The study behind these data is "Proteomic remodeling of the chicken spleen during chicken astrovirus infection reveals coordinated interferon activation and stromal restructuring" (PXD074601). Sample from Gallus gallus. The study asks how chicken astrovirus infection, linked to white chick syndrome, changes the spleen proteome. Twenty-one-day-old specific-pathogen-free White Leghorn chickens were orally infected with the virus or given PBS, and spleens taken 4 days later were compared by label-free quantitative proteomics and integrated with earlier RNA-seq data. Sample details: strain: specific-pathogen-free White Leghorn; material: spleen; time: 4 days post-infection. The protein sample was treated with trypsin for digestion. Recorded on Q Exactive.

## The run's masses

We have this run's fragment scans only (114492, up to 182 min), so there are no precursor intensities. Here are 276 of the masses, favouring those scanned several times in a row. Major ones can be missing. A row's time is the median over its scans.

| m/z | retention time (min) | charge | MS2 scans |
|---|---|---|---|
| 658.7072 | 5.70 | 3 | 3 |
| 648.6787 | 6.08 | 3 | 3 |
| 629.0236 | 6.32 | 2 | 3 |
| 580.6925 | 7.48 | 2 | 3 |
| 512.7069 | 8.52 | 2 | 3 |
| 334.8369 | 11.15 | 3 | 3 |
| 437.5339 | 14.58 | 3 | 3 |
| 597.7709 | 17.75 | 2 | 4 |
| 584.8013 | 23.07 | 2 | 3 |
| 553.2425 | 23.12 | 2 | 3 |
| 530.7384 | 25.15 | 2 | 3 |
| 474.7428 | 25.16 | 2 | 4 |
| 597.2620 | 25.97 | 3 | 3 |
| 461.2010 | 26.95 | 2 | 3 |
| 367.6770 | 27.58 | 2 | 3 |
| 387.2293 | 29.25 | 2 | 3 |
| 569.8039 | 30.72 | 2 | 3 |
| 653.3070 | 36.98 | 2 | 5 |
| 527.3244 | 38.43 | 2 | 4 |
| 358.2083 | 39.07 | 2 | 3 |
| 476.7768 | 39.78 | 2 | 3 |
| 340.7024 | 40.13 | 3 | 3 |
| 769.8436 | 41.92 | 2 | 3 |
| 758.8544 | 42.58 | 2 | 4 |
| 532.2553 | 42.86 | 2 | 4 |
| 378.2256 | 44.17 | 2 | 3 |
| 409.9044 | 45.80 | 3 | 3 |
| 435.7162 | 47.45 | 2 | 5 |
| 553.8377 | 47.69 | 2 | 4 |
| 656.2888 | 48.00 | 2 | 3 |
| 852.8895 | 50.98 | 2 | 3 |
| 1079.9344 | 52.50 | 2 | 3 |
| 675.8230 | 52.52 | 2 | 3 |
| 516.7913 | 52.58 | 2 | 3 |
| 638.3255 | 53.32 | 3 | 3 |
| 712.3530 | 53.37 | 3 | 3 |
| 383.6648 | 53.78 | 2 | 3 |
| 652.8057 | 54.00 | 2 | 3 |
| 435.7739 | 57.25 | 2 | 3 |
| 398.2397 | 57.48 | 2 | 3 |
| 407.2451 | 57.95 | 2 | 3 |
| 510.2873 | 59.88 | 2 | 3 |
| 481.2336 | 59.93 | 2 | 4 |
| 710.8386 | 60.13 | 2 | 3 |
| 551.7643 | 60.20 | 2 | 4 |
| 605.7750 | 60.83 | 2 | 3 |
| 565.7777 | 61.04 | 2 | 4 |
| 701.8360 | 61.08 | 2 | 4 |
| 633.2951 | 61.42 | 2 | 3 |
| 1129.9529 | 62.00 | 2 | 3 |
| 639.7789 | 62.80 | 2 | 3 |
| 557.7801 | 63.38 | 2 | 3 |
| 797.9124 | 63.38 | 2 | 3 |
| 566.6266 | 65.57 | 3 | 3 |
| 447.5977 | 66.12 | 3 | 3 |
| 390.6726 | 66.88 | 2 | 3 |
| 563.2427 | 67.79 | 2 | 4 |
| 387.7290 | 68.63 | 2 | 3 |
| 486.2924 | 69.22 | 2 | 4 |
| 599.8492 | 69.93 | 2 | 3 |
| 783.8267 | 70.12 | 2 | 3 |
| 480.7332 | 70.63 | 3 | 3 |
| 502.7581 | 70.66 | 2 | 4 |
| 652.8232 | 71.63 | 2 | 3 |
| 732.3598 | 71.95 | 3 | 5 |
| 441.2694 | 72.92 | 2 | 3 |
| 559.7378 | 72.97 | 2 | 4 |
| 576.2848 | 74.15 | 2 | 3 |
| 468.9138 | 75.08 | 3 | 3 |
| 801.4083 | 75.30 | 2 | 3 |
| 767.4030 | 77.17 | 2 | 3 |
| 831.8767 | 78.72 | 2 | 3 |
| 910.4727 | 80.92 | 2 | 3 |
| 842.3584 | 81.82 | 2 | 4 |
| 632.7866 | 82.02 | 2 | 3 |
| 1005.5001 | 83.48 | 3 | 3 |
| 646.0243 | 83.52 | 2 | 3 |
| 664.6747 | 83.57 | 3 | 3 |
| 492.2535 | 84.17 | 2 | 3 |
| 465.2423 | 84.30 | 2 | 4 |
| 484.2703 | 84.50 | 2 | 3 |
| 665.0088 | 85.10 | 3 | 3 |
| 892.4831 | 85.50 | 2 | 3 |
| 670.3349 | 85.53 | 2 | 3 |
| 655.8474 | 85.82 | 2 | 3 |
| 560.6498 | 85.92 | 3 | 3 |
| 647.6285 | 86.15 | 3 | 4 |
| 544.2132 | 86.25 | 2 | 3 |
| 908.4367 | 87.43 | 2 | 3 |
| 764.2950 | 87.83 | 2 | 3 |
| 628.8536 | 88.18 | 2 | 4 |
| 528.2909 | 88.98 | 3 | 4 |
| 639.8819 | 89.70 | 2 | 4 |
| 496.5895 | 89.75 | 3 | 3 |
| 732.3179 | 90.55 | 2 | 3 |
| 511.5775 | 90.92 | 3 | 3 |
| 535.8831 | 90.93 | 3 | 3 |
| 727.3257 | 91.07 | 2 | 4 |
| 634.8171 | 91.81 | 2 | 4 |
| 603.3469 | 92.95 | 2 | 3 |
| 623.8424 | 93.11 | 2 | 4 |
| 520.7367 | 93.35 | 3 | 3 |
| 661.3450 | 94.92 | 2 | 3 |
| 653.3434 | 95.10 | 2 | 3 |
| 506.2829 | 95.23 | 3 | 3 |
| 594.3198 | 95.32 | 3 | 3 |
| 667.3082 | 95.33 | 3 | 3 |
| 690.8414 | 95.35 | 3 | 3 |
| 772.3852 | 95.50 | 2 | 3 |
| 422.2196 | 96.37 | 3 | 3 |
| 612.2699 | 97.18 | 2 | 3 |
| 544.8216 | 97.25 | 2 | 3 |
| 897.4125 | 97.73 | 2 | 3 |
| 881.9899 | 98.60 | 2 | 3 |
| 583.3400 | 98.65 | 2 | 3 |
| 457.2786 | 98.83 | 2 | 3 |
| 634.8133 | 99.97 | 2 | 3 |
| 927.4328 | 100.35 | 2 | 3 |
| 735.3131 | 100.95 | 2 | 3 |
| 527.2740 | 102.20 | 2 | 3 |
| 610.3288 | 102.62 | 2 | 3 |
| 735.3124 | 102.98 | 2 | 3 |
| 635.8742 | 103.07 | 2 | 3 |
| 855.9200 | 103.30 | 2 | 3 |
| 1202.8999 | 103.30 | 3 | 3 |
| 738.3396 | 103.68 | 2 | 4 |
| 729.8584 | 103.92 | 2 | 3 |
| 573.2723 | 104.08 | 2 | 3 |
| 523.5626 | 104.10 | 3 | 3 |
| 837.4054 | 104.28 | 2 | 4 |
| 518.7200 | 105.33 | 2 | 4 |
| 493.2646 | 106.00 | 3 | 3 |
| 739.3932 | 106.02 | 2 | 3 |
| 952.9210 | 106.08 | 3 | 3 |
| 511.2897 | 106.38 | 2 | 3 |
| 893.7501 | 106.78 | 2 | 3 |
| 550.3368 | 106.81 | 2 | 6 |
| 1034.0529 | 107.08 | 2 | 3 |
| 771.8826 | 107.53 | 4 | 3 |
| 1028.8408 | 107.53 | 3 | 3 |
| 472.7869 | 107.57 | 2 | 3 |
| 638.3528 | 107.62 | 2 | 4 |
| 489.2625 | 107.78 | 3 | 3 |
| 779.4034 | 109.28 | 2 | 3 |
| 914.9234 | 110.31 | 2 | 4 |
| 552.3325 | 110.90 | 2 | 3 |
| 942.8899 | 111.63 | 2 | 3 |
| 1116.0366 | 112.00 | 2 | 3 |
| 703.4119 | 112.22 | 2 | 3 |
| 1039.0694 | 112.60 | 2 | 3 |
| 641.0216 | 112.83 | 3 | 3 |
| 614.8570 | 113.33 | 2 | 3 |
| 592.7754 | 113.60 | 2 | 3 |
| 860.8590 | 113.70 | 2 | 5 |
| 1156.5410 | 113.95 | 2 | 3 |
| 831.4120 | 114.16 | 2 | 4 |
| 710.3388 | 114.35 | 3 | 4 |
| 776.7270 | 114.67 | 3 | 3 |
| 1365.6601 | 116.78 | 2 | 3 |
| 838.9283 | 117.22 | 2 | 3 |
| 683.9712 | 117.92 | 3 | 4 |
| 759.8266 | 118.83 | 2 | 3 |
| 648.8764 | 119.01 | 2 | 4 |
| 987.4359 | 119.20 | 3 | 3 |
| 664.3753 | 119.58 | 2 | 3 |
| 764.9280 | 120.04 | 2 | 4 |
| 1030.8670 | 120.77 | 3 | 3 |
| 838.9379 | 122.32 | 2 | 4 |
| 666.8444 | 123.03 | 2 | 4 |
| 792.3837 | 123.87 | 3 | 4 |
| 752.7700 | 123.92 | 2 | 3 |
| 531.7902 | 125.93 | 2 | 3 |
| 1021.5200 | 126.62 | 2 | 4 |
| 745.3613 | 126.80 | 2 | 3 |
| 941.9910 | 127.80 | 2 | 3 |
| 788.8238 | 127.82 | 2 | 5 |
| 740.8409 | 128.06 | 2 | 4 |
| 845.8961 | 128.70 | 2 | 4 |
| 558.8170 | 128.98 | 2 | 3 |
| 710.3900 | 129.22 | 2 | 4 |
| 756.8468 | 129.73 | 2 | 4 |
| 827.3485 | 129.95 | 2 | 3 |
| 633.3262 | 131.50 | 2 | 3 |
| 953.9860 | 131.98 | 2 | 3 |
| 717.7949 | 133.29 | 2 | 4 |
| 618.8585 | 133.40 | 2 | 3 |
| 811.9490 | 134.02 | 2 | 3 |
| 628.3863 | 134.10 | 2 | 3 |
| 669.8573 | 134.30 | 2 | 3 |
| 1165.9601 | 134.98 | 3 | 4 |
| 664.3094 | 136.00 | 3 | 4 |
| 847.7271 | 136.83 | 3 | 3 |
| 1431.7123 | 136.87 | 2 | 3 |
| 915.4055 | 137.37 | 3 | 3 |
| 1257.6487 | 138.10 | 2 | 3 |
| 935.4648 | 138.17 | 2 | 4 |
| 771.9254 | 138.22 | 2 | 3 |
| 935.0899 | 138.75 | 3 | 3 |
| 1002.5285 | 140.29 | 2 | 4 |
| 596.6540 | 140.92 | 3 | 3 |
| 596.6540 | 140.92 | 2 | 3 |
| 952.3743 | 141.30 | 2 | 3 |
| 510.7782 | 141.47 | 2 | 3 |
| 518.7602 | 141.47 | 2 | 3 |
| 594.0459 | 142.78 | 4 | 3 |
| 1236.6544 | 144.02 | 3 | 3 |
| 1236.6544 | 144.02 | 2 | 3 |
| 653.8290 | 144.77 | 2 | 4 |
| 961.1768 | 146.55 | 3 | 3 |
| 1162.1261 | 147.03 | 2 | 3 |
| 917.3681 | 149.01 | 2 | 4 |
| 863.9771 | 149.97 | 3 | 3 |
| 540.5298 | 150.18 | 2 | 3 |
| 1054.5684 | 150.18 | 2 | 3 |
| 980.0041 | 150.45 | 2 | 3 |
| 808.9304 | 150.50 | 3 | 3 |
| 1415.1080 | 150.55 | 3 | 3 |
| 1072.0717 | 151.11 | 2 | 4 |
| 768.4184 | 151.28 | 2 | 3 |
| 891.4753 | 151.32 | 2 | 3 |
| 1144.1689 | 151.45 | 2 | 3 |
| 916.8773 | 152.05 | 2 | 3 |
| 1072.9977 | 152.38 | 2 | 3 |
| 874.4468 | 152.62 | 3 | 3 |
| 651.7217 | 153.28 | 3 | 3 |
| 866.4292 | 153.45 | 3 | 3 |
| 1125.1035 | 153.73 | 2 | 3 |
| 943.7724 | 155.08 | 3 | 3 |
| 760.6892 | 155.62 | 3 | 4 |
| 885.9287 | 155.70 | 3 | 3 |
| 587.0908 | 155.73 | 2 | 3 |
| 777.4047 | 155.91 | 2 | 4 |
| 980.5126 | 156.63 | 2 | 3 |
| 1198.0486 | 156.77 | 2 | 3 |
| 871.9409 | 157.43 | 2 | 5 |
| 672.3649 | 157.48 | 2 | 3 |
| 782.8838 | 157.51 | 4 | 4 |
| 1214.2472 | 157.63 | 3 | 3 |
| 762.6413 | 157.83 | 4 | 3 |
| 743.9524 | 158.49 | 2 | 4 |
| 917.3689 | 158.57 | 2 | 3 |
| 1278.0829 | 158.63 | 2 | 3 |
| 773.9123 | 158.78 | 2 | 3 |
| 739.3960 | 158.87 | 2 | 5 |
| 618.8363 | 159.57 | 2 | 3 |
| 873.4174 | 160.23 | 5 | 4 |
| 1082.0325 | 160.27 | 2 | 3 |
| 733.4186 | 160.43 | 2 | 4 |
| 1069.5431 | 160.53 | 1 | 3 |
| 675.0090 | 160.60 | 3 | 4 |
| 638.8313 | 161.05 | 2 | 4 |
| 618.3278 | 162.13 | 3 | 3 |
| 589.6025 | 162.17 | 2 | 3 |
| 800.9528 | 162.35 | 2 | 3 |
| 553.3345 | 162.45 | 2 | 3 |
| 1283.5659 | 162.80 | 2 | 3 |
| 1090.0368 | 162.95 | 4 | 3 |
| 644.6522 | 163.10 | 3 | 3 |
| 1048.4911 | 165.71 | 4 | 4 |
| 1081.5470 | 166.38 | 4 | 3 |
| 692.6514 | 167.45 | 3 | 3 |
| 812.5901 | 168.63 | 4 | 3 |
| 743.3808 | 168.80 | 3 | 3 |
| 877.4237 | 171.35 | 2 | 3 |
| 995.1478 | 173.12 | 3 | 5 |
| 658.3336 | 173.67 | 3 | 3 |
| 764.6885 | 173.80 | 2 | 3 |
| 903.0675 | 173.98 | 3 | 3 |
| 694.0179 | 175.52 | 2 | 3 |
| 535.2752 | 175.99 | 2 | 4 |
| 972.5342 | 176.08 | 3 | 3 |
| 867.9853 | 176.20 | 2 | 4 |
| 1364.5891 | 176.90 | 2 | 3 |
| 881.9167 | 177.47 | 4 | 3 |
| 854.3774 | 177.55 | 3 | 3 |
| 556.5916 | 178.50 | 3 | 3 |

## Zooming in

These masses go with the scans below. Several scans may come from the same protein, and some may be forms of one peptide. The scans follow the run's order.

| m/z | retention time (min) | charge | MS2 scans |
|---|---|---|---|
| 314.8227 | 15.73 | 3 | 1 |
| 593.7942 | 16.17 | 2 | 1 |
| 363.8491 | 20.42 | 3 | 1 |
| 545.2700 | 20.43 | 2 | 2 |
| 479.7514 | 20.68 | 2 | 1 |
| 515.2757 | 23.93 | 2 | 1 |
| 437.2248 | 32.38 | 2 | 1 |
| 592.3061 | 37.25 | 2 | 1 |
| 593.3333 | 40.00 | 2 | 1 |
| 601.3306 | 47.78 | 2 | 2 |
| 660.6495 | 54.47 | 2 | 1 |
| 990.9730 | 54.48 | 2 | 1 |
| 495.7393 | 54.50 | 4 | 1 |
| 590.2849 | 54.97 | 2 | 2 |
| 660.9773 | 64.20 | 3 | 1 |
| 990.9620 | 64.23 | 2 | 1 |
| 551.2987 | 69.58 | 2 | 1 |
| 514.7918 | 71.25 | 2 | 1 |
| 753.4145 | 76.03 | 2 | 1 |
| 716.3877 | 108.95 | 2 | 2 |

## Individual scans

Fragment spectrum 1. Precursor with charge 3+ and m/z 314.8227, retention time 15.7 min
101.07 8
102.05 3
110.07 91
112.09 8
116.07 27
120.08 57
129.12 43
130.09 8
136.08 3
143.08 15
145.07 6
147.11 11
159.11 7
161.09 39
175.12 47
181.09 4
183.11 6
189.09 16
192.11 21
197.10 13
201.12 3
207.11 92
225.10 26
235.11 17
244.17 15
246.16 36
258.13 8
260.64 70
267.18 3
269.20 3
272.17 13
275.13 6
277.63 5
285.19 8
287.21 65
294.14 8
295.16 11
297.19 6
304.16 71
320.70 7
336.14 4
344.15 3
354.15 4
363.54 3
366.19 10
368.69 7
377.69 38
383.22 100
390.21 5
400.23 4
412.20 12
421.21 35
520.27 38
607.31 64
Marked peaks: 383.22 = y3, 207.11 = int. SF-CO, 110.07 = imm H, 304.16 = y5++, 260.64 = y4++, 607.31 = y5, 120.08 = imm F, 175.12 = y1, 161.09 = a2, 520.27 = y4, 377.69 = y6++, 246.16 = y2, 421.21 = y7++, 225.10 = int. SH, 192.11 = y3++, 235.11 = int. SF, 189.09 = b2, 412.20 = y7-H2O++, 366.19 = y3-NH3, 368.69 = y6-H2O++
ID: TSFSHHAR (0.99)
Source protein: Lamin-A (LMNA, P13648)

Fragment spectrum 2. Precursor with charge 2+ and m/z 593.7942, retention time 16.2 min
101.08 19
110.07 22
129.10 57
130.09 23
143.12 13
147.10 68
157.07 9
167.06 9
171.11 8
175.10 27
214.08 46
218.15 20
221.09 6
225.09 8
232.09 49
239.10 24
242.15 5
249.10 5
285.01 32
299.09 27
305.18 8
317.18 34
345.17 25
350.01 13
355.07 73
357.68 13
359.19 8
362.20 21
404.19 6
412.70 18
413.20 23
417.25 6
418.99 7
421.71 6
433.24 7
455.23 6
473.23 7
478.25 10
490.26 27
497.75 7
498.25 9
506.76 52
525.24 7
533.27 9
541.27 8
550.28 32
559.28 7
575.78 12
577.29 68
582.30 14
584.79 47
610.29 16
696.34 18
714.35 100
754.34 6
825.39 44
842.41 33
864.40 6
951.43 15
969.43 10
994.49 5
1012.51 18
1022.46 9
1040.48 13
Marked peaks: 714.35 = y8, 577.29 = y7, 506.76 = y11++, 232.09 = b3, 584.79 = parent-H2O++, 214.08 = b3-H2O, 825.39 = b9, 842.41 = y9, 550.28 = y12++, 490.26 = y6, 413.20 = b9++, 130.09 = y1-NH3, 110.07 = imm H, 362.20 = y4, 218.15 = y2, 1012.51 = y11, 412.70 = y9-H2O++, 696.34 = y8-H2O, 610.29 = b6, 951.43 = b11-H2O, 582.30 = a6, 143.12 = int. GL-CO, 357.68 = y8++, 1040.48 = b12, 478.25 = y10++, 969.43 = b11, 1022.46 = b12-H2O, 498.25 = y11-NH3++, 305.18 = y3, 171.11 = int. GL, 541.27 = y12-H2O++, 473.23 = b5, 497.75 = y11-H2O++, 559.28 = y7-H2O, 433.24 = y5, 864.40 = b10-H2O, 404.19 = b9-H2O++, 754.34 = b8, 421.71 = y9++, 455.23 = b5-H2O, 242.15 = int. LQ
ID: SSGLQHSGAGSAK (0.99)
Source protein: Lamin-A (LMNA, P13648)

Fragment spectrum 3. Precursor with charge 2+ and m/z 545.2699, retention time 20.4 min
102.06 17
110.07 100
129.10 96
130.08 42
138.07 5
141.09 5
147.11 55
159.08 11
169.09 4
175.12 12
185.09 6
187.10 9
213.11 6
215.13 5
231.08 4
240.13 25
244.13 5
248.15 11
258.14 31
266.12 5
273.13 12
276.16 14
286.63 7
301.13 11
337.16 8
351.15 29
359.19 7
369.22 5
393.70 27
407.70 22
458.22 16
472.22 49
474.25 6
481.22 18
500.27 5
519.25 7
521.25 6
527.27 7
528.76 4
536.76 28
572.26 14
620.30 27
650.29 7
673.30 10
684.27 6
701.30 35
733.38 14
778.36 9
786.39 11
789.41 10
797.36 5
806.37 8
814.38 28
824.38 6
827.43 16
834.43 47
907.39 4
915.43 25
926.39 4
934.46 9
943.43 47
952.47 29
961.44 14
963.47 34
Marked peaks: 110.07 = imm H, 129.10 = y1-H2O, 147.11 = y1, 472.22 = b7++, 943.43 = b7, 130.08 = y1-NH3, 701.30 = b5, 258.14 = y2-H2O, 952.47 = y7, 351.15 = b5++, 814.38 = b6, 915.43 = a7, 407.70 = b6++, 572.26 = b4, 276.16 = y2, 273.13 = a2, 301.13 = b2, 786.39 = a6, 673.30 = a5, 789.41 = y6, 934.46 = y7-H2O, 286.63 = b4++, 684.27 = b5-NH3, 500.27 = y4-H2O, 797.36 = b6-NH3
ID: HYRDELEK (0.99)
Source protein: Lamin-A (LMNA, P13648)

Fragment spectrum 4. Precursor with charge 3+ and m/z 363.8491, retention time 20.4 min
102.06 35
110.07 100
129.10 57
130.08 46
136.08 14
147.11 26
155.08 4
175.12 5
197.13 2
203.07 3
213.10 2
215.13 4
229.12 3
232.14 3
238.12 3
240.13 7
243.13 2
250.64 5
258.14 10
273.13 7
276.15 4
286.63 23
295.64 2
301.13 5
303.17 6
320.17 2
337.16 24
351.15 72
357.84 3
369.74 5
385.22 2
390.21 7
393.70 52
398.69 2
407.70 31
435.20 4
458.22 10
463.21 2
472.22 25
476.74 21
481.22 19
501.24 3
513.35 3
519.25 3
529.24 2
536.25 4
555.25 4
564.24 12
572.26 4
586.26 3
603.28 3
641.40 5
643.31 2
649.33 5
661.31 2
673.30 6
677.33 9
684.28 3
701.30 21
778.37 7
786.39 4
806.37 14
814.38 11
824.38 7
Same neutral mass as scan 3, at another charge and at about the same time. Recurring here: scan 3's b4++, b5, b5++, b6, b6++, b7++, y1 and y2.
Marked peaks: 110.07 = imm H, 351.15 = b5++, 130.08 = y1-NH3, 407.70 = b6++, 147.11 = y1, 472.22 = b7++, 286.63 = b4++, 701.30 = b5, 476.74 = y7++, 136.08 = imm Y, 564.24 = int. YRDE, 814.38 = b6, 258.14 = y2-H2O, 273.13 = a2, 673.30 = a5, 301.13 = b2, 250.64 = y4-H2O++, 572.26 = b4, 786.39 = a6, 435.20 = int. YRD, 276.15 = y2, 684.28 = b5-NH3, 229.12 = b3++, 357.84 = parent-H2O+++, 463.21 = b7-H2O++
ID: HYRDELEK (0.99)
Source protein: Lamin-A (LMNA, P13648)

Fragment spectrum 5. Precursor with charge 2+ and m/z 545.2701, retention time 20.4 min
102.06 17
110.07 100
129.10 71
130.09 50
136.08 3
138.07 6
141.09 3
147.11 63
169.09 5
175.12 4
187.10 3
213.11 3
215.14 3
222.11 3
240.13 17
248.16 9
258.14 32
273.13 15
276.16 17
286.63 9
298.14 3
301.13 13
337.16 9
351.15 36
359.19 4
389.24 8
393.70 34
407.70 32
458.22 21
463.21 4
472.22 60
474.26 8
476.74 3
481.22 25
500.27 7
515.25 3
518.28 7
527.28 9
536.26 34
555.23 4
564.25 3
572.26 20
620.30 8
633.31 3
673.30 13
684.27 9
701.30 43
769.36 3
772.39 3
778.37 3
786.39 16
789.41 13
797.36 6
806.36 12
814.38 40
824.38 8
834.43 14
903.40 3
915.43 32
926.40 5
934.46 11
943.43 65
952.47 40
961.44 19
Same neutral mass as scan 4, in a different charge state and at about the same time. The peaks in common include scan 4's b5, b5++, b6, b6++, b7++, y1, y2 and y7++.
Marked peaks: 110.07 = imm H, 129.10 = y1-H2O, 943.43 = b7, 147.11 = y1, 472.22 = b7++, 130.09 = y1-NH3, 701.30 = b5, 814.38 = b6, 952.47 = y7, 351.15 = b5++, 536.26 = parent-H2O++, 915.43 = a7, 407.70 = b6++, 258.14 = y2-H2O, 572.26 = b4, 276.16 = y2, 102.06 = imm E, 786.39 = a6, 273.13 = a2, 301.13 = b2, 789.41 = y6, 673.30 = a5, 934.46 = y7-H2O, 286.63 = b4++, 684.27 = b5-NH3, 389.24 = y3, 518.28 = y4, 500.27 = y4-H2O, 797.36 = b6-NH3, 926.40 = b7-NH3, 555.23 = b4-NH3, 463.21 = b7-H2O++, 772.39 = y6-NH3, 476.74 = y7++, 136.08 = imm Y, 633.31 = y5
ID: HYRDELEK (0.99)
Source protein: Lamin-A (LMNA, P13648)

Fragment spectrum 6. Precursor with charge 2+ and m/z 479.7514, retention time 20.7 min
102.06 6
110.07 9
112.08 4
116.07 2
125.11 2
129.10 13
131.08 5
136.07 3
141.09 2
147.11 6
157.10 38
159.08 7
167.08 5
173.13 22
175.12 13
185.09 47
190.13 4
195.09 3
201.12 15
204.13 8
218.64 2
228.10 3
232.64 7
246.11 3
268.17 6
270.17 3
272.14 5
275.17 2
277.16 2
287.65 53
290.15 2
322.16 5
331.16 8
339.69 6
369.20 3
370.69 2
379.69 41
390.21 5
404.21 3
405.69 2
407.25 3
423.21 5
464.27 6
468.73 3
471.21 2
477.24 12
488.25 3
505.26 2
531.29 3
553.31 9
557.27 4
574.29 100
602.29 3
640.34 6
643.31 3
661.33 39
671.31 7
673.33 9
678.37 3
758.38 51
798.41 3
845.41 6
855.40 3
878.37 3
Marked peaks: 574.29 = y5, 287.65 = y5++, 758.38 = y7, 185.09 = int. SP, 379.69 = y7++, 661.33 = y6, 157.10 = int. SP-CO, 173.13 = a2, 201.12 = b2, 175.12 = y1, 477.24 = y4, 331.16 = y6++, 845.41 = y8, 322.16 = y6-H2O++, 390.21 = y3, 423.21 = y8++, 557.27 = y5-NH3, 643.31 = y6-H2O, 370.69 = y7-H2O++
ID: LSPSPSSQR (0.99)
Source protein: Lamin-A (LMNA, P13648)

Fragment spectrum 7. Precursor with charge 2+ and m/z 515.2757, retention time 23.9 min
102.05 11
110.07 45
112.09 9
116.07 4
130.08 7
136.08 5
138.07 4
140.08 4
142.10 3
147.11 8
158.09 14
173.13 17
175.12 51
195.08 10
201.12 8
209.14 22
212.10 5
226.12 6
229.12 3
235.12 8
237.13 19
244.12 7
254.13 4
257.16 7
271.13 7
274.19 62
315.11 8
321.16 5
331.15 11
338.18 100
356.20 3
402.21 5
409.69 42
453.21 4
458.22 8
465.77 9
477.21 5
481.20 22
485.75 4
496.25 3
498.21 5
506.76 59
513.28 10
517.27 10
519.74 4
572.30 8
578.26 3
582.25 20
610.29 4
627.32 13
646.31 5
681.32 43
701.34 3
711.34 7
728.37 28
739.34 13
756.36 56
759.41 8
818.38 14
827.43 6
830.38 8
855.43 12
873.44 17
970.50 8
Marked peaks: 274.19 = y2, 506.76 = parent-NH3++, 756.36 = b6, 175.12 = y1, 728.37 = a6, 873.44 = y7, 158.09 = y1-NH3, 739.34 = b6-NH3, 627.32 = b5, 855.43 = b7, 513.28 = b4, 517.27 = y4, 112.09 = imm R-NH3, 759.41 = y6, 257.16 = y2-NH3, 827.43 = a7, 646.31 = y5, 610.29 = b5-NH3, 496.25 = b4-NH3
ID: RNLENEVR (0.99)
Source protein: Lamin-A (LMNA, P13648)

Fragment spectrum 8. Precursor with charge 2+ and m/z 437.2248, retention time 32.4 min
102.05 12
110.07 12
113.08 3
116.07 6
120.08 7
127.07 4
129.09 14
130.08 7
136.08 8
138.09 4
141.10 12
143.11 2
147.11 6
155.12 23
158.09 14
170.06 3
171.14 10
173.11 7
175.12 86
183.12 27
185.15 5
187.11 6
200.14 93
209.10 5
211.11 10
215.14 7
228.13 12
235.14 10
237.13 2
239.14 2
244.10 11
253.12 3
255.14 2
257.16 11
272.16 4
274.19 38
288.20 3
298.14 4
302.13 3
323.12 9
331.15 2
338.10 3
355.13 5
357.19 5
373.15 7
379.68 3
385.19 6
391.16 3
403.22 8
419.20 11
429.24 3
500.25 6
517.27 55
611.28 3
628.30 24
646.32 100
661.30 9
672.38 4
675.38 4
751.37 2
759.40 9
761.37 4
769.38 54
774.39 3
Relative to scan 7, the neutral mass is about 156.10 Da lighter. The peaks in common include scan 7's y1, y2, y4, y5 and y6.
Marked peaks: 646.32 = y5, 200.14 = a2, 175.12 = y1, 517.27 = y4, 274.19 = y2, 628.30 = y5-H2O, 158.09 = y1-NH3, 228.13 = b2, 257.16 = y2-NH3, 211.11 = b2-NH3, 759.40 = y6, 500.25 = y4-NH3
ID: NLENEVR (0.99)
Source protein: Lamin-A (LMNA, P13648)

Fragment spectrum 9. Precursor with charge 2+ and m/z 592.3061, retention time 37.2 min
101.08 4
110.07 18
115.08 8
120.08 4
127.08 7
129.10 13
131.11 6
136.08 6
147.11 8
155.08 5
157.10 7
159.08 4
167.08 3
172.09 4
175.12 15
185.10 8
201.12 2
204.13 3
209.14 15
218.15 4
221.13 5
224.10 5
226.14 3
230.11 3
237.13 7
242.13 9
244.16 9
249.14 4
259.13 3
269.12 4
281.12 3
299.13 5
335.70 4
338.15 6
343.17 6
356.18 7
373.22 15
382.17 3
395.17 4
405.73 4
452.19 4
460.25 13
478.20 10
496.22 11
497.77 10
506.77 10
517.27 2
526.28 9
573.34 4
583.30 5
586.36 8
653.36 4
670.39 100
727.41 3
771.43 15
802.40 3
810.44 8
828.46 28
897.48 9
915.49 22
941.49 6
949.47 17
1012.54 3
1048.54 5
Marked peaks: 670.39 = y6, 828.46 = y8, 915.49 = y9, 175.12 = y1, 771.43 = y7, 373.22 = y3, 460.25 = y4, 496.22 = b7-H2O, 506.77 = y10++, 497.77 = y10-H2O++, 526.28 = y11-H2O++, 897.48 = y9-H2O, 810.44 = y8-H2O, 338.15 = b5-H2O, 583.30 = parent-H2O++, 155.08 = int. GP, 299.13 = int. GGPS, 269.12 = b4, 573.34 = y5, 653.36 = y6-NH3, 335.70 = y6++, 405.73 = y8-H2O++, 395.17 = b6-H2O, 1012.54 = y10
ID: GGGPSGTPLSPTR (0.99)
Source protein: Lamin-A (LMNA, P13648)

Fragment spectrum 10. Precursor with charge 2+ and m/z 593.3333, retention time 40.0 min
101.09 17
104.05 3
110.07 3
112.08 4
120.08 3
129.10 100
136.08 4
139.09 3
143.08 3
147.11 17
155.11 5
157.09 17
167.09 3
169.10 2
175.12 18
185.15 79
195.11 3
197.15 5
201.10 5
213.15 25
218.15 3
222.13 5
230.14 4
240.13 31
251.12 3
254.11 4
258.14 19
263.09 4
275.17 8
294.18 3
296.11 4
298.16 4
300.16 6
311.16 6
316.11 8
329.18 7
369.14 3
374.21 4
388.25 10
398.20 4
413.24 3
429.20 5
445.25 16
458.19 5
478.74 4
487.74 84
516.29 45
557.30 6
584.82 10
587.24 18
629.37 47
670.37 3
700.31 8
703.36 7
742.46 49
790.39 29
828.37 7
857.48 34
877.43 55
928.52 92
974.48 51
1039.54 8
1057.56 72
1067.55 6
Marked peaks: 928.52 = y9, 1057.56 = y10, 742.46 = y7, 629.37 = y6, 516.29 = y5, 857.48 = y8, 240.13 = b2-H2O, 258.14 = b2, 175.12 = y1, 445.25 = y4, 584.82 = parent-NH3++, 316.11 = int. EAD, 1039.54 = y10-H2O, 329.18 = b3, 557.30 = b5, 429.20 = int. EADL, 374.21 = y3, 413.24 = int. ADLL, 670.37 = b6, 143.08 = int. AA
ID: KEADLLAAQAR (0.99)
Source protein: Lamin-A (LMNA, P13648)

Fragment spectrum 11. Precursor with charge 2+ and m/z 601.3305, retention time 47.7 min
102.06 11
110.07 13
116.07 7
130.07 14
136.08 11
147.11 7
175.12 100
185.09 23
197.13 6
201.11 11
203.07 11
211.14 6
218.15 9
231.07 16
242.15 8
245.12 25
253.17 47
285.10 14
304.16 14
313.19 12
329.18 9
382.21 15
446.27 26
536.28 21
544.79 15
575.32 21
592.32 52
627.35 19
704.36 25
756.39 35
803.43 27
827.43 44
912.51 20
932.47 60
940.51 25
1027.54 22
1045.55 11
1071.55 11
Marked peaks: 175.12 = y1, 932.47 = y8, 592.32 = parent-H2O++, 253.17 = b2-NH3, 827.43 = b7, 756.39 = b6, 803.43 = y7, 446.27 = y4, 245.12 = y2-NH3, 704.36 = y6, 940.51 = b8, 1027.54 = b9, 536.28 = y9-NH3++, 575.32 = y5, 627.35 = b5, 382.21 = b3-NH3, 544.79 = y9++, 1071.55 = y9-NH3, 102.06 = imm E
ID: LREVEEALSR (0.99)
Source protein: Lamin-A (LMNA, P13648)

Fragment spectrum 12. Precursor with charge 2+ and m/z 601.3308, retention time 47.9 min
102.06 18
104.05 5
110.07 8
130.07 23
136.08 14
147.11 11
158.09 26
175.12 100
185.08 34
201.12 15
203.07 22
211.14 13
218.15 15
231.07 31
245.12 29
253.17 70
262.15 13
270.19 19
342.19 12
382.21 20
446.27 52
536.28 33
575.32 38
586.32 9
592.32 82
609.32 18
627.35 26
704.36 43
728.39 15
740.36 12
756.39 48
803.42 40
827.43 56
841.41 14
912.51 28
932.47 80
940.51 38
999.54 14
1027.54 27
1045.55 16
Same precursor as scan 11 and at about the same time. Shared peaks include scan 11's b8, b9, y1, y4, y5, y6, y7 and y8.
Marked peaks: 175.12 = y1, 592.32 = parent-H2O++, 932.47 = y8, 253.17 = b2-NH3, 827.43 = b7, 446.27 = y4, 756.39 = b6, 704.36 = y6, 803.42 = y7, 575.32 = y5, 940.51 = b8, 536.28 = y9-NH3++, 245.12 = y2-NH3, 912.51 = a8, 1027.54 = b9, 158.09 = y1-NH3, 627.35 = b5, 382.21 = b3-NH3, 270.19 = b2, 102.06 = imm E, 728.39 = a6, 999.54 = a9, 262.15 = y2
ID: LREVEEALSR (0.99)
Source protein: Lamin-A (LMNA, P13648)

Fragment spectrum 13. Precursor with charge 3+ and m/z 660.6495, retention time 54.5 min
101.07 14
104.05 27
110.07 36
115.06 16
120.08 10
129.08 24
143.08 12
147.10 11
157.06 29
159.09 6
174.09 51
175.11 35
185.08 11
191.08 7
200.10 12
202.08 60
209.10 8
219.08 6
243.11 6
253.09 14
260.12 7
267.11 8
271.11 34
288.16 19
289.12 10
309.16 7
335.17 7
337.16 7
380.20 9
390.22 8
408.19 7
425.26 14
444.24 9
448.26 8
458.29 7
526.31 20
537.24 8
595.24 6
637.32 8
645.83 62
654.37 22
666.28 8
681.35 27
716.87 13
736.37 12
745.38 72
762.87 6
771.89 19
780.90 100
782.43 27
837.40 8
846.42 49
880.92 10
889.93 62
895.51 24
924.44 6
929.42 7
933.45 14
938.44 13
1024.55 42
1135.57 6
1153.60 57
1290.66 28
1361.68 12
Marked peaks: 780.90 = y14++, 745.38 = y13++, 645.83 = y10++, 889.93 = y16++, 202.08 = b2, 1153.60 = y9, 174.09 = a2, 846.42 = y15++, 1024.55 = y8, 110.07 = imm H, 1290.66 = y10, 104.05 = imm M, 681.35 = y11++, 782.43 = y6, 895.51 = y7, 654.37 = y5, 526.31 = y4, 771.89 = y14-H2O++, 101.07 = imm Q, 933.45 = y17++, 425.26 = y3, 716.87 = y12++, 736.37 = y13-H2O++, 200.10 = int. AGA, 1361.68 = y11, 880.92 = y16-H2O++, 289.12 = b3, 267.11 = int. HE, 448.26 = y7++, 209.10 = int. AH, 637.32 = y10-NH3++, 191.08 = int. SM-CO, 924.44 = y17-H2O++, 219.08 = int. SM
ID: NSSMAGAAHEELQQTHIR (0.99)
Source protein: Lamin-A (LMNA, P13648)

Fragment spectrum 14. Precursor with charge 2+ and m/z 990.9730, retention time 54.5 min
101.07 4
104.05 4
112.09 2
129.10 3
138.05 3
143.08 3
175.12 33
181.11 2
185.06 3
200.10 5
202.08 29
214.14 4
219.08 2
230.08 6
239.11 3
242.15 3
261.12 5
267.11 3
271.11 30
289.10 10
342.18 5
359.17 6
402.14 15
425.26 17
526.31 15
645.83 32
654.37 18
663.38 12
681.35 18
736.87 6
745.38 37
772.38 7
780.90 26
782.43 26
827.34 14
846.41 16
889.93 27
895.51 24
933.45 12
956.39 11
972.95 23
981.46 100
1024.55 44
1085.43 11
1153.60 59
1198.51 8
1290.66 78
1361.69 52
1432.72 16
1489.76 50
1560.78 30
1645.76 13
Marked peaks: 981.46 = parent-H2O++, 1290.66 = y10, 1153.60 = y9, 1361.69 = y11, 1489.76 = y13, 1024.55 = y8, 745.38 = y13++, 175.12 = y1, 645.83 = y10++, 1560.78 = y14, 271.11 = b3-H2O, 202.08 = b2, 889.93 = y16++, 780.90 = y14++, 782.43 = y6, 895.51 = y7, 654.37 = y5, 681.35 = y11++, 425.26 = y3, 1432.72 = y12, 846.41 = y15++, 526.31 = y4, 402.14 = b4-H2O, 827.34 = b9, 933.45 = y17++, 1085.43 = b11, 956.39 = b10, 1198.51 = b12, 772.38 = y14-NH3++, 736.87 = y13-NH3++, 200.10 = int. AGA, 261.12 = a3, 104.05 = imm M, 101.07 = imm Q, 185.06 = b2-NH3, 267.11 = int. HE, 242.15 = int. LQ, 239.11 = int. TH, 143.08 = int. AA, 112.09 = imm R-NH3, 219.08 = int. SM
ID: NSSMAGAAHEELQQTHIR at M+1 (0.99)
Source protein: Lamin-A (LMNA, P13648)

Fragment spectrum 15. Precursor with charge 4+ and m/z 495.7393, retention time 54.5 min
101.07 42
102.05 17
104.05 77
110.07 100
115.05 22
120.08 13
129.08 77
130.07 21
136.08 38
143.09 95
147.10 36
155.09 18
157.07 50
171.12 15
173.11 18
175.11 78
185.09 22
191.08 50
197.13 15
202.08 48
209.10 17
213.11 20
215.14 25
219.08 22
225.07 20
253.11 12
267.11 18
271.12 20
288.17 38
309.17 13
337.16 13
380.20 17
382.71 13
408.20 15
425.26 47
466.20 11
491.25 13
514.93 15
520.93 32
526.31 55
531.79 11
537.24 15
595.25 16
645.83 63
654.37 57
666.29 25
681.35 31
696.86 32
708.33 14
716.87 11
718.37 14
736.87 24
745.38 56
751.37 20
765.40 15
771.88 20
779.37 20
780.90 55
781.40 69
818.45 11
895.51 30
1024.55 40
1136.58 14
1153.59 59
The same neutral mass as scan 13, in a different charge state and at about the same time. Shared peaks include scan 13's y7, y8, y9, y10++, y11++, y12++, y13++ and y14++.
Marked peaks: 110.07 = imm H, 104.05 = imm M, 781.40 = y14++ iso1, 645.83 = y10++, 1153.59 = y9, 654.37 = y5, 745.38 = y13++, 780.90 = y14++, 526.31 = y4, 191.08 = int. SM-CO, 202.08 = b2, 425.26 = y3, 101.07 = imm Q, 1024.55 = y8, 520.93 = y14+++, 681.35 = y11++, 895.51 = y7, 736.87 = y13-NH3++, 219.08 = int. SM, 267.11 = int. HE, 102.05 = imm E, 765.40 = y6-NH3, 1136.58 = y9-NH3, 382.71 = y6-H2O++, 337.16 = int. GAAH, 716.87 = y12++
ID: NSSMAGAAHEELQQTHIR (0.99)
Source protein: Lamin-A (LMNA, P13648)

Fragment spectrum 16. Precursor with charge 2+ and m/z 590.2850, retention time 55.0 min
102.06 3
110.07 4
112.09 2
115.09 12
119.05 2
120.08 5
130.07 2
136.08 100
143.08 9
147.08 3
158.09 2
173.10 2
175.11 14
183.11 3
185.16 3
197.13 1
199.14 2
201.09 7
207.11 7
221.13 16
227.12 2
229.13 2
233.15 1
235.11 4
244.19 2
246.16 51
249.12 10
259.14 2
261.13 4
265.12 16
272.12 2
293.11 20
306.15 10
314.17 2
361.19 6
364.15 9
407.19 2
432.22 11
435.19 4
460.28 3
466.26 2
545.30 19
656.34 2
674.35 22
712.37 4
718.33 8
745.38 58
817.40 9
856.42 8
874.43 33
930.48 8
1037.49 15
Marked peaks: 136.08 = imm Y, 745.38 = y7, 246.16 = y2, 874.43 = y8, 674.35 = y6, 293.11 = int. YE, 545.30 = y5, 265.12 = int. YE-CO, 1037.49 = y9, 115.09 = a2, 432.22 = y4, 306.15 = b3, 364.15 = int. AYE, 143.08 = b2, 856.42 = y8-H2O, 207.11 = int. AY-CO, 361.19 = y3, 235.11 = int. AY, 435.19 = b4, 102.06 = imm E, 656.34 = y6-H2O, 158.09 = y1-NH3, 314.17 = int. AEL, 407.19 = a4, 229.13 = y2-NH3, 112.09 = imm R-NH3
ID: AAYEAELADAR (0.99)
Source protein: Lamin-A (LMNA, P13648)

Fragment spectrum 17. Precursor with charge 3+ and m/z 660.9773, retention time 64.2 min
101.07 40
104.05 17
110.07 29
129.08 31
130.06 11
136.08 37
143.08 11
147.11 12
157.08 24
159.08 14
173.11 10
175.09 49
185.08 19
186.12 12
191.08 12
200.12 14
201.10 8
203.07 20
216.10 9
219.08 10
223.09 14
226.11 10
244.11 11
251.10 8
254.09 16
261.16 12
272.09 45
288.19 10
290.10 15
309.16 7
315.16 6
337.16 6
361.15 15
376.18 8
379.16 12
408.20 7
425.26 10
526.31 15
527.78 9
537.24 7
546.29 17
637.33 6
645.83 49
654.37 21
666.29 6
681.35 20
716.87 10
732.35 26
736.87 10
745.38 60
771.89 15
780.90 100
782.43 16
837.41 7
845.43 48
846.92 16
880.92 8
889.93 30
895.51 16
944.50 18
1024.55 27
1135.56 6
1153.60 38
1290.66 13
Relative to scan 15, the neutral mass is about 0.98 Da heavier. The peaks in common include scan 15's y7, y8, y9, y10++, y11++, y12++, y13++ and y14++. Shifted by that mass: that scan's b2 to 203.07.
Marked peaks: 780.90 = y14++, 745.38 = y13++, 645.83 = y10++, 272.09 = b3-H2O, 101.07 = imm Q, 1153.60 = y9, 889.93 = y16++, 110.07 = imm H, 1024.55 = y8, 654.37 = y5, 203.07 = b2, 681.35 = y11++, 104.05 = imm M, 782.43 = y6, 895.51 = y7, 526.31 = y4, 771.89 = y14-H2O++, 290.10 = b3, 1290.66 = y10, 191.08 = int. SM-CO, 143.08 = int. AA, 425.26 = y3, 716.87 = y12++, 219.08 = int. SM, 736.87 = y13-NH3++, 880.92 = y16-H2O++, 837.41 = y15-H2O++, 637.33 = y10-NH3++
ID: N(deam)SSMAGAAHEELQQTHIR (0.95)
Source protein: Lamin-A (LMNA, P13648)

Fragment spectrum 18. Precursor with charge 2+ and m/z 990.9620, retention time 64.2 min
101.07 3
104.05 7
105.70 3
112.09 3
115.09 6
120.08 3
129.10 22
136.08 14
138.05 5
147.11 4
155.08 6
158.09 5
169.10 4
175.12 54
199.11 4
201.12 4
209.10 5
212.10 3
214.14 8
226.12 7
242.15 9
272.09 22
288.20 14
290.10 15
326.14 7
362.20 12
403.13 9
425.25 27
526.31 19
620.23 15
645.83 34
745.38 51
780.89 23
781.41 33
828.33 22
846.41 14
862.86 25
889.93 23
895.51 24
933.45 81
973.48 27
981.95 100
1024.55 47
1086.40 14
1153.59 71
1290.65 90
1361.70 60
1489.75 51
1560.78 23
Same neutral mass as scan 17, in a different charge state and at about the same time. Shared peaks include scan 17's y7, y8, y9, y10, y10++, y13++, y14++ and y16++.
Marked peaks: 981.95 = parent-H2O++, 1290.65 = y10, 933.45 = y17++, 1153.59 = y9, 1361.70 = y11, 175.12 = y1, 745.38 = y13++, 1489.75 = y13, 1024.55 = y8, 645.83 = y10++, 895.51 = y7, 889.93 = y16++, 1560.78 = y14, 780.89 = y14++, 272.09 = b3-H2O, 828.33 = b9, 526.31 = y4, 290.10 = b3, 620.23 = b7, 288.20 = y2, 846.41 = y15++, 1086.40 = b11, 403.13 = b4-H2O, 242.15 = int. LQ, 104.05 = imm M, 158.09 = y1-NH3, 209.10 = int. AH, 101.07 = imm Q, 112.09 = imm R-NH3
ID: N(deam)SSMAGAAHEELQQTHIR (0.99)
Source protein: Lamin-A (LMNA, P13648)

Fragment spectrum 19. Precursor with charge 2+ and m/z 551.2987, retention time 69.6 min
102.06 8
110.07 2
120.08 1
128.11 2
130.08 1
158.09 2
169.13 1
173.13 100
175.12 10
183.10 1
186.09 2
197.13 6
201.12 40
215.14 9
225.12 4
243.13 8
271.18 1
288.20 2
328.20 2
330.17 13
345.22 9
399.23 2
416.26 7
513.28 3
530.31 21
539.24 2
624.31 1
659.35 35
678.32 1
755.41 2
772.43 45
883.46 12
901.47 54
Marked peaks: 173.13 = a2, 901.47 = y8, 772.43 = y7, 201.12 = b2, 659.35 = y6, 530.31 = y5, 330.17 = b3, 883.46 = y8-H2O, 175.12 = y1, 345.22 = y3, 102.06 = imm E, 416.26 = y4, 513.28 = y5-NH3, 328.20 = y3-NH3, 288.20 = y2, 186.09 = int. NA, 158.09 = y1-NH3, 399.23 = y4-NH3, 755.41 = y7-NH3, 271.18 = y2-NH3
ID: SLELENAGLR (0.99)
Source protein: Lamin-A (LMNA, P13648)

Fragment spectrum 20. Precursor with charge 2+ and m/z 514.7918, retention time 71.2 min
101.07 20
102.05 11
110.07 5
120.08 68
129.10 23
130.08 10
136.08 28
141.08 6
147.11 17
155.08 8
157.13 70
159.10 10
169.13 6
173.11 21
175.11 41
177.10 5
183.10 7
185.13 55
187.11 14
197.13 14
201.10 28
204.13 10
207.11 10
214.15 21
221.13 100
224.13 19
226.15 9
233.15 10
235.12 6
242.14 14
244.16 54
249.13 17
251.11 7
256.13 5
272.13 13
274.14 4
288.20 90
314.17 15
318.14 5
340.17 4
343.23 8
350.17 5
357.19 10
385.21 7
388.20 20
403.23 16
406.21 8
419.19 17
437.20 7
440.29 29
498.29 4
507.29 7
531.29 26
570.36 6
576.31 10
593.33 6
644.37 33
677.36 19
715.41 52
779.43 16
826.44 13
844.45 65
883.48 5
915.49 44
Marked peaks: 288.20 = y2, 157.13 = a2, 844.45 = y7, 185.13 = b2, 715.41 = y6, 915.49 = y8, 644.37 = y5, 531.29 = y4, 403.23 = y3, 314.17 = b3, 826.44 = y7-H2O, 385.21 = b4, 498.29 = b5
ID: LAEALQDLR (0.99)
Source protein: Lamin-A (LMNA, P13648)

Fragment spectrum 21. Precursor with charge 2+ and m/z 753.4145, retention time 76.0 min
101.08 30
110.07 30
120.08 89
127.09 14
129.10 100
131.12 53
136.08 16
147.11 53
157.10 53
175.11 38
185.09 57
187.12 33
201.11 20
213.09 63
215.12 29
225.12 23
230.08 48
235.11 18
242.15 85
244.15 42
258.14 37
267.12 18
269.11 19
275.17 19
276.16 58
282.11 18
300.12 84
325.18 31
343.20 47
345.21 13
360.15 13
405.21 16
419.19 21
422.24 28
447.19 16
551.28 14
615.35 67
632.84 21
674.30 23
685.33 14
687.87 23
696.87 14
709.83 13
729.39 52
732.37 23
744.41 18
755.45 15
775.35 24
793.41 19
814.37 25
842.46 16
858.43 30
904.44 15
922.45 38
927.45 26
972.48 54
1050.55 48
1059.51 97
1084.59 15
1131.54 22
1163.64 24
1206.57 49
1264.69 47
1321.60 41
Marked peaks: 129.10 = y1-H2O, 120.08 = imm F, 242.15 = b2, 147.11 = y1, 1050.55 = y8, 1264.69 = y10, 343.20 = b3, 922.45 = y7, 325.18 = b3-H2O, 422.24 = y3, 1163.64 = y9, 687.87 = y11-H2O++, 225.12 = b2-NH3, 632.84 = y10++, 793.41 = y6, 275.17 = y2, 744.41 = parent-H2O++, 842.46 = b7, 405.21 = y3-NH3, 1084.59 = b9, 904.44 = y7-H2O, 551.28 = y4, 696.87 = y11++
ID: LQTLKEELEFQK (0.99)
Source protein: Lamin-A (LMNA, P13648)
Looks chimeric with: SPDFSNENPLETR, charge 2, m/z 753.35; its peaks: 300.12 = b3, 447.19 = b4, 615.35 = y5, 729.39 = y6, 858.43 = y7, 972.48 = y8, 1059.51 = y9, 1206.57 = y10, 1321.60 = y11

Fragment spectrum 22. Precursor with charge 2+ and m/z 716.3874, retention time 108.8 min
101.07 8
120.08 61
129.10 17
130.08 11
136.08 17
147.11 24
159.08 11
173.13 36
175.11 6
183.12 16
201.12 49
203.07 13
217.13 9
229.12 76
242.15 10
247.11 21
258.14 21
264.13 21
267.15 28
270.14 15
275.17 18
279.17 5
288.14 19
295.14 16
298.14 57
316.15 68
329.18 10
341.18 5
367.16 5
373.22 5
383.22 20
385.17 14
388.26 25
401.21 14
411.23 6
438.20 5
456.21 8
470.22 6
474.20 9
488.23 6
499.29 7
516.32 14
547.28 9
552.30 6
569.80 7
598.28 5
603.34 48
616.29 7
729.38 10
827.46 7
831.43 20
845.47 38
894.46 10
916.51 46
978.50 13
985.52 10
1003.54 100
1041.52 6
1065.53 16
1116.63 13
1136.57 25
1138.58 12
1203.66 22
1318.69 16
Marked peaks: 1003.54 = y9, 229.12 = b2, 316.15 = b3, 298.14 = b3-H2O, 201.12 = a2, 603.34 = y5, 916.51 = y8, 845.47 = y7, 388.26 = y3, 147.11 = y1, 1203.66 = y11, 258.14 = y2-NH3, 275.17 = y2, 1318.69 = y12, 516.32 = y4, 1116.63 = y10, 203.07 = int. DS, 329.18 = int. LSQ, 242.15 = int. QL, 985.52 = y9-H2O, 101.07 = imm Q, 827.46 = y7-H2O, 499.29 = y4-NH3, 411.23 = b4-H2O
ID: IDSLSAELSQLQK (0.99)
Source protein: Lamin-A (LMNA, P13648)
Looks chimeric with: QYPFNDLYLEK, charge 2, m/z 715.35; its peaks: 552.30 = y4, 894.46 = y7, 1041.52 = y8, 1138.58 = y9

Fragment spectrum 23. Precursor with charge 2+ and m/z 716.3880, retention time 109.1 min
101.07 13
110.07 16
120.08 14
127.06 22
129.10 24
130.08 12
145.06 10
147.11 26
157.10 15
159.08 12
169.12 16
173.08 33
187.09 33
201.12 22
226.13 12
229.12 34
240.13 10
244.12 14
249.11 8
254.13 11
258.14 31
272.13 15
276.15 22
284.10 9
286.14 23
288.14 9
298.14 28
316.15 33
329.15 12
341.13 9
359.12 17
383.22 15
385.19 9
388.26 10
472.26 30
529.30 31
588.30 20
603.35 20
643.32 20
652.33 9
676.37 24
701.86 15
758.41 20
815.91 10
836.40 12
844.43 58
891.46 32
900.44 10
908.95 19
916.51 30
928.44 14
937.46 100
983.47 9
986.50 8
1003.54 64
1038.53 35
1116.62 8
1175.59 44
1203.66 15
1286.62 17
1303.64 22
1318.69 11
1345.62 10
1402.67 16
Same precursor as scan 22 and at about the same time. The peaks in common include scan 22's y1, y3, y5, y8, y9, y10, y11 and y12.
Marked peaks: 1003.54 = y9, 229.12 = b2, 316.15 = b3, 258.14 = y2-NH3, 916.51 = y8, 298.14 = b3-H2O, 147.11 = y1, 201.12 = a2, 603.35 = y5, 1203.66 = y11, 1318.69 = y12, 388.26 = y3, 1116.62 = y10
ID: IDSLSAELSQLQK (0.99)
Source protein: Lamin-A (LMNA, P13648)

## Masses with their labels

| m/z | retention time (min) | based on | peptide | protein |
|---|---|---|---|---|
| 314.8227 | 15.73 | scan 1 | TSFSHHAR | LMNA |
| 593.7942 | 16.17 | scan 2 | SSGLQHSGAGSAK | LMNA |
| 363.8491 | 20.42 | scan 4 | HYRDELEK | LMNA |
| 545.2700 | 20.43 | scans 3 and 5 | HYRDELEK | LMNA |
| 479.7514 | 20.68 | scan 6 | LSPSPSSQR | LMNA |
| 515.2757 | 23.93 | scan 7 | RNLENEVR | LMNA |
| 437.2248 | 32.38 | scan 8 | NLENEVR | LMNA |
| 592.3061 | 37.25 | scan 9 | GGGPSGTPLSPTR | LMNA |
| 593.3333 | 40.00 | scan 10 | KEADLLAAQAR | LMNA |
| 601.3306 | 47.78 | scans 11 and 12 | LREVEEALSR | LMNA |
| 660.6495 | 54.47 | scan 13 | NSSMAGAAHEELQQTHIR | LMNA |
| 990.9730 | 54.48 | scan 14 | NSSMAGAAHEELQQTHIR at M+1 | LMNA |
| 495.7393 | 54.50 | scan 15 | NSSMAGAAHEELQQTHIR | LMNA |
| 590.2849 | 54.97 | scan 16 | AAYEAELADAR | LMNA |
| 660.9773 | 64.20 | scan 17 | N(deam)SSMAGAAHEELQQTHIR | LMNA |
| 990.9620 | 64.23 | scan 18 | N(deam)SSMAGAAHEELQQTHIR | LMNA |
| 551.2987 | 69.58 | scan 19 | SLELENAGLR | LMNA |
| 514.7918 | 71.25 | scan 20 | LAEALQDLR | LMNA |
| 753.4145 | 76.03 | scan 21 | LQTLKEELEFQK | LMNA |
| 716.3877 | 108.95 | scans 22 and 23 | IDSLSAELSQLQK | LMNA |

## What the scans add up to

- Scans 1, 2, 3, 4, 5, 6, 7, 8, 9, 10, 11, 12, 13, 14, 15, 16, 17, 18, 19, 20, 21, 22 and 23: 15 peptides of Lamin-A (LMNA, P13648). These scans cover residues 12-24, 50-59, 78-88, 122-132, 155-162, 196-207, 240-248, 257-264, 280-310, 319-328, 388-396, 400-412 and 429-436 of its 657 residues.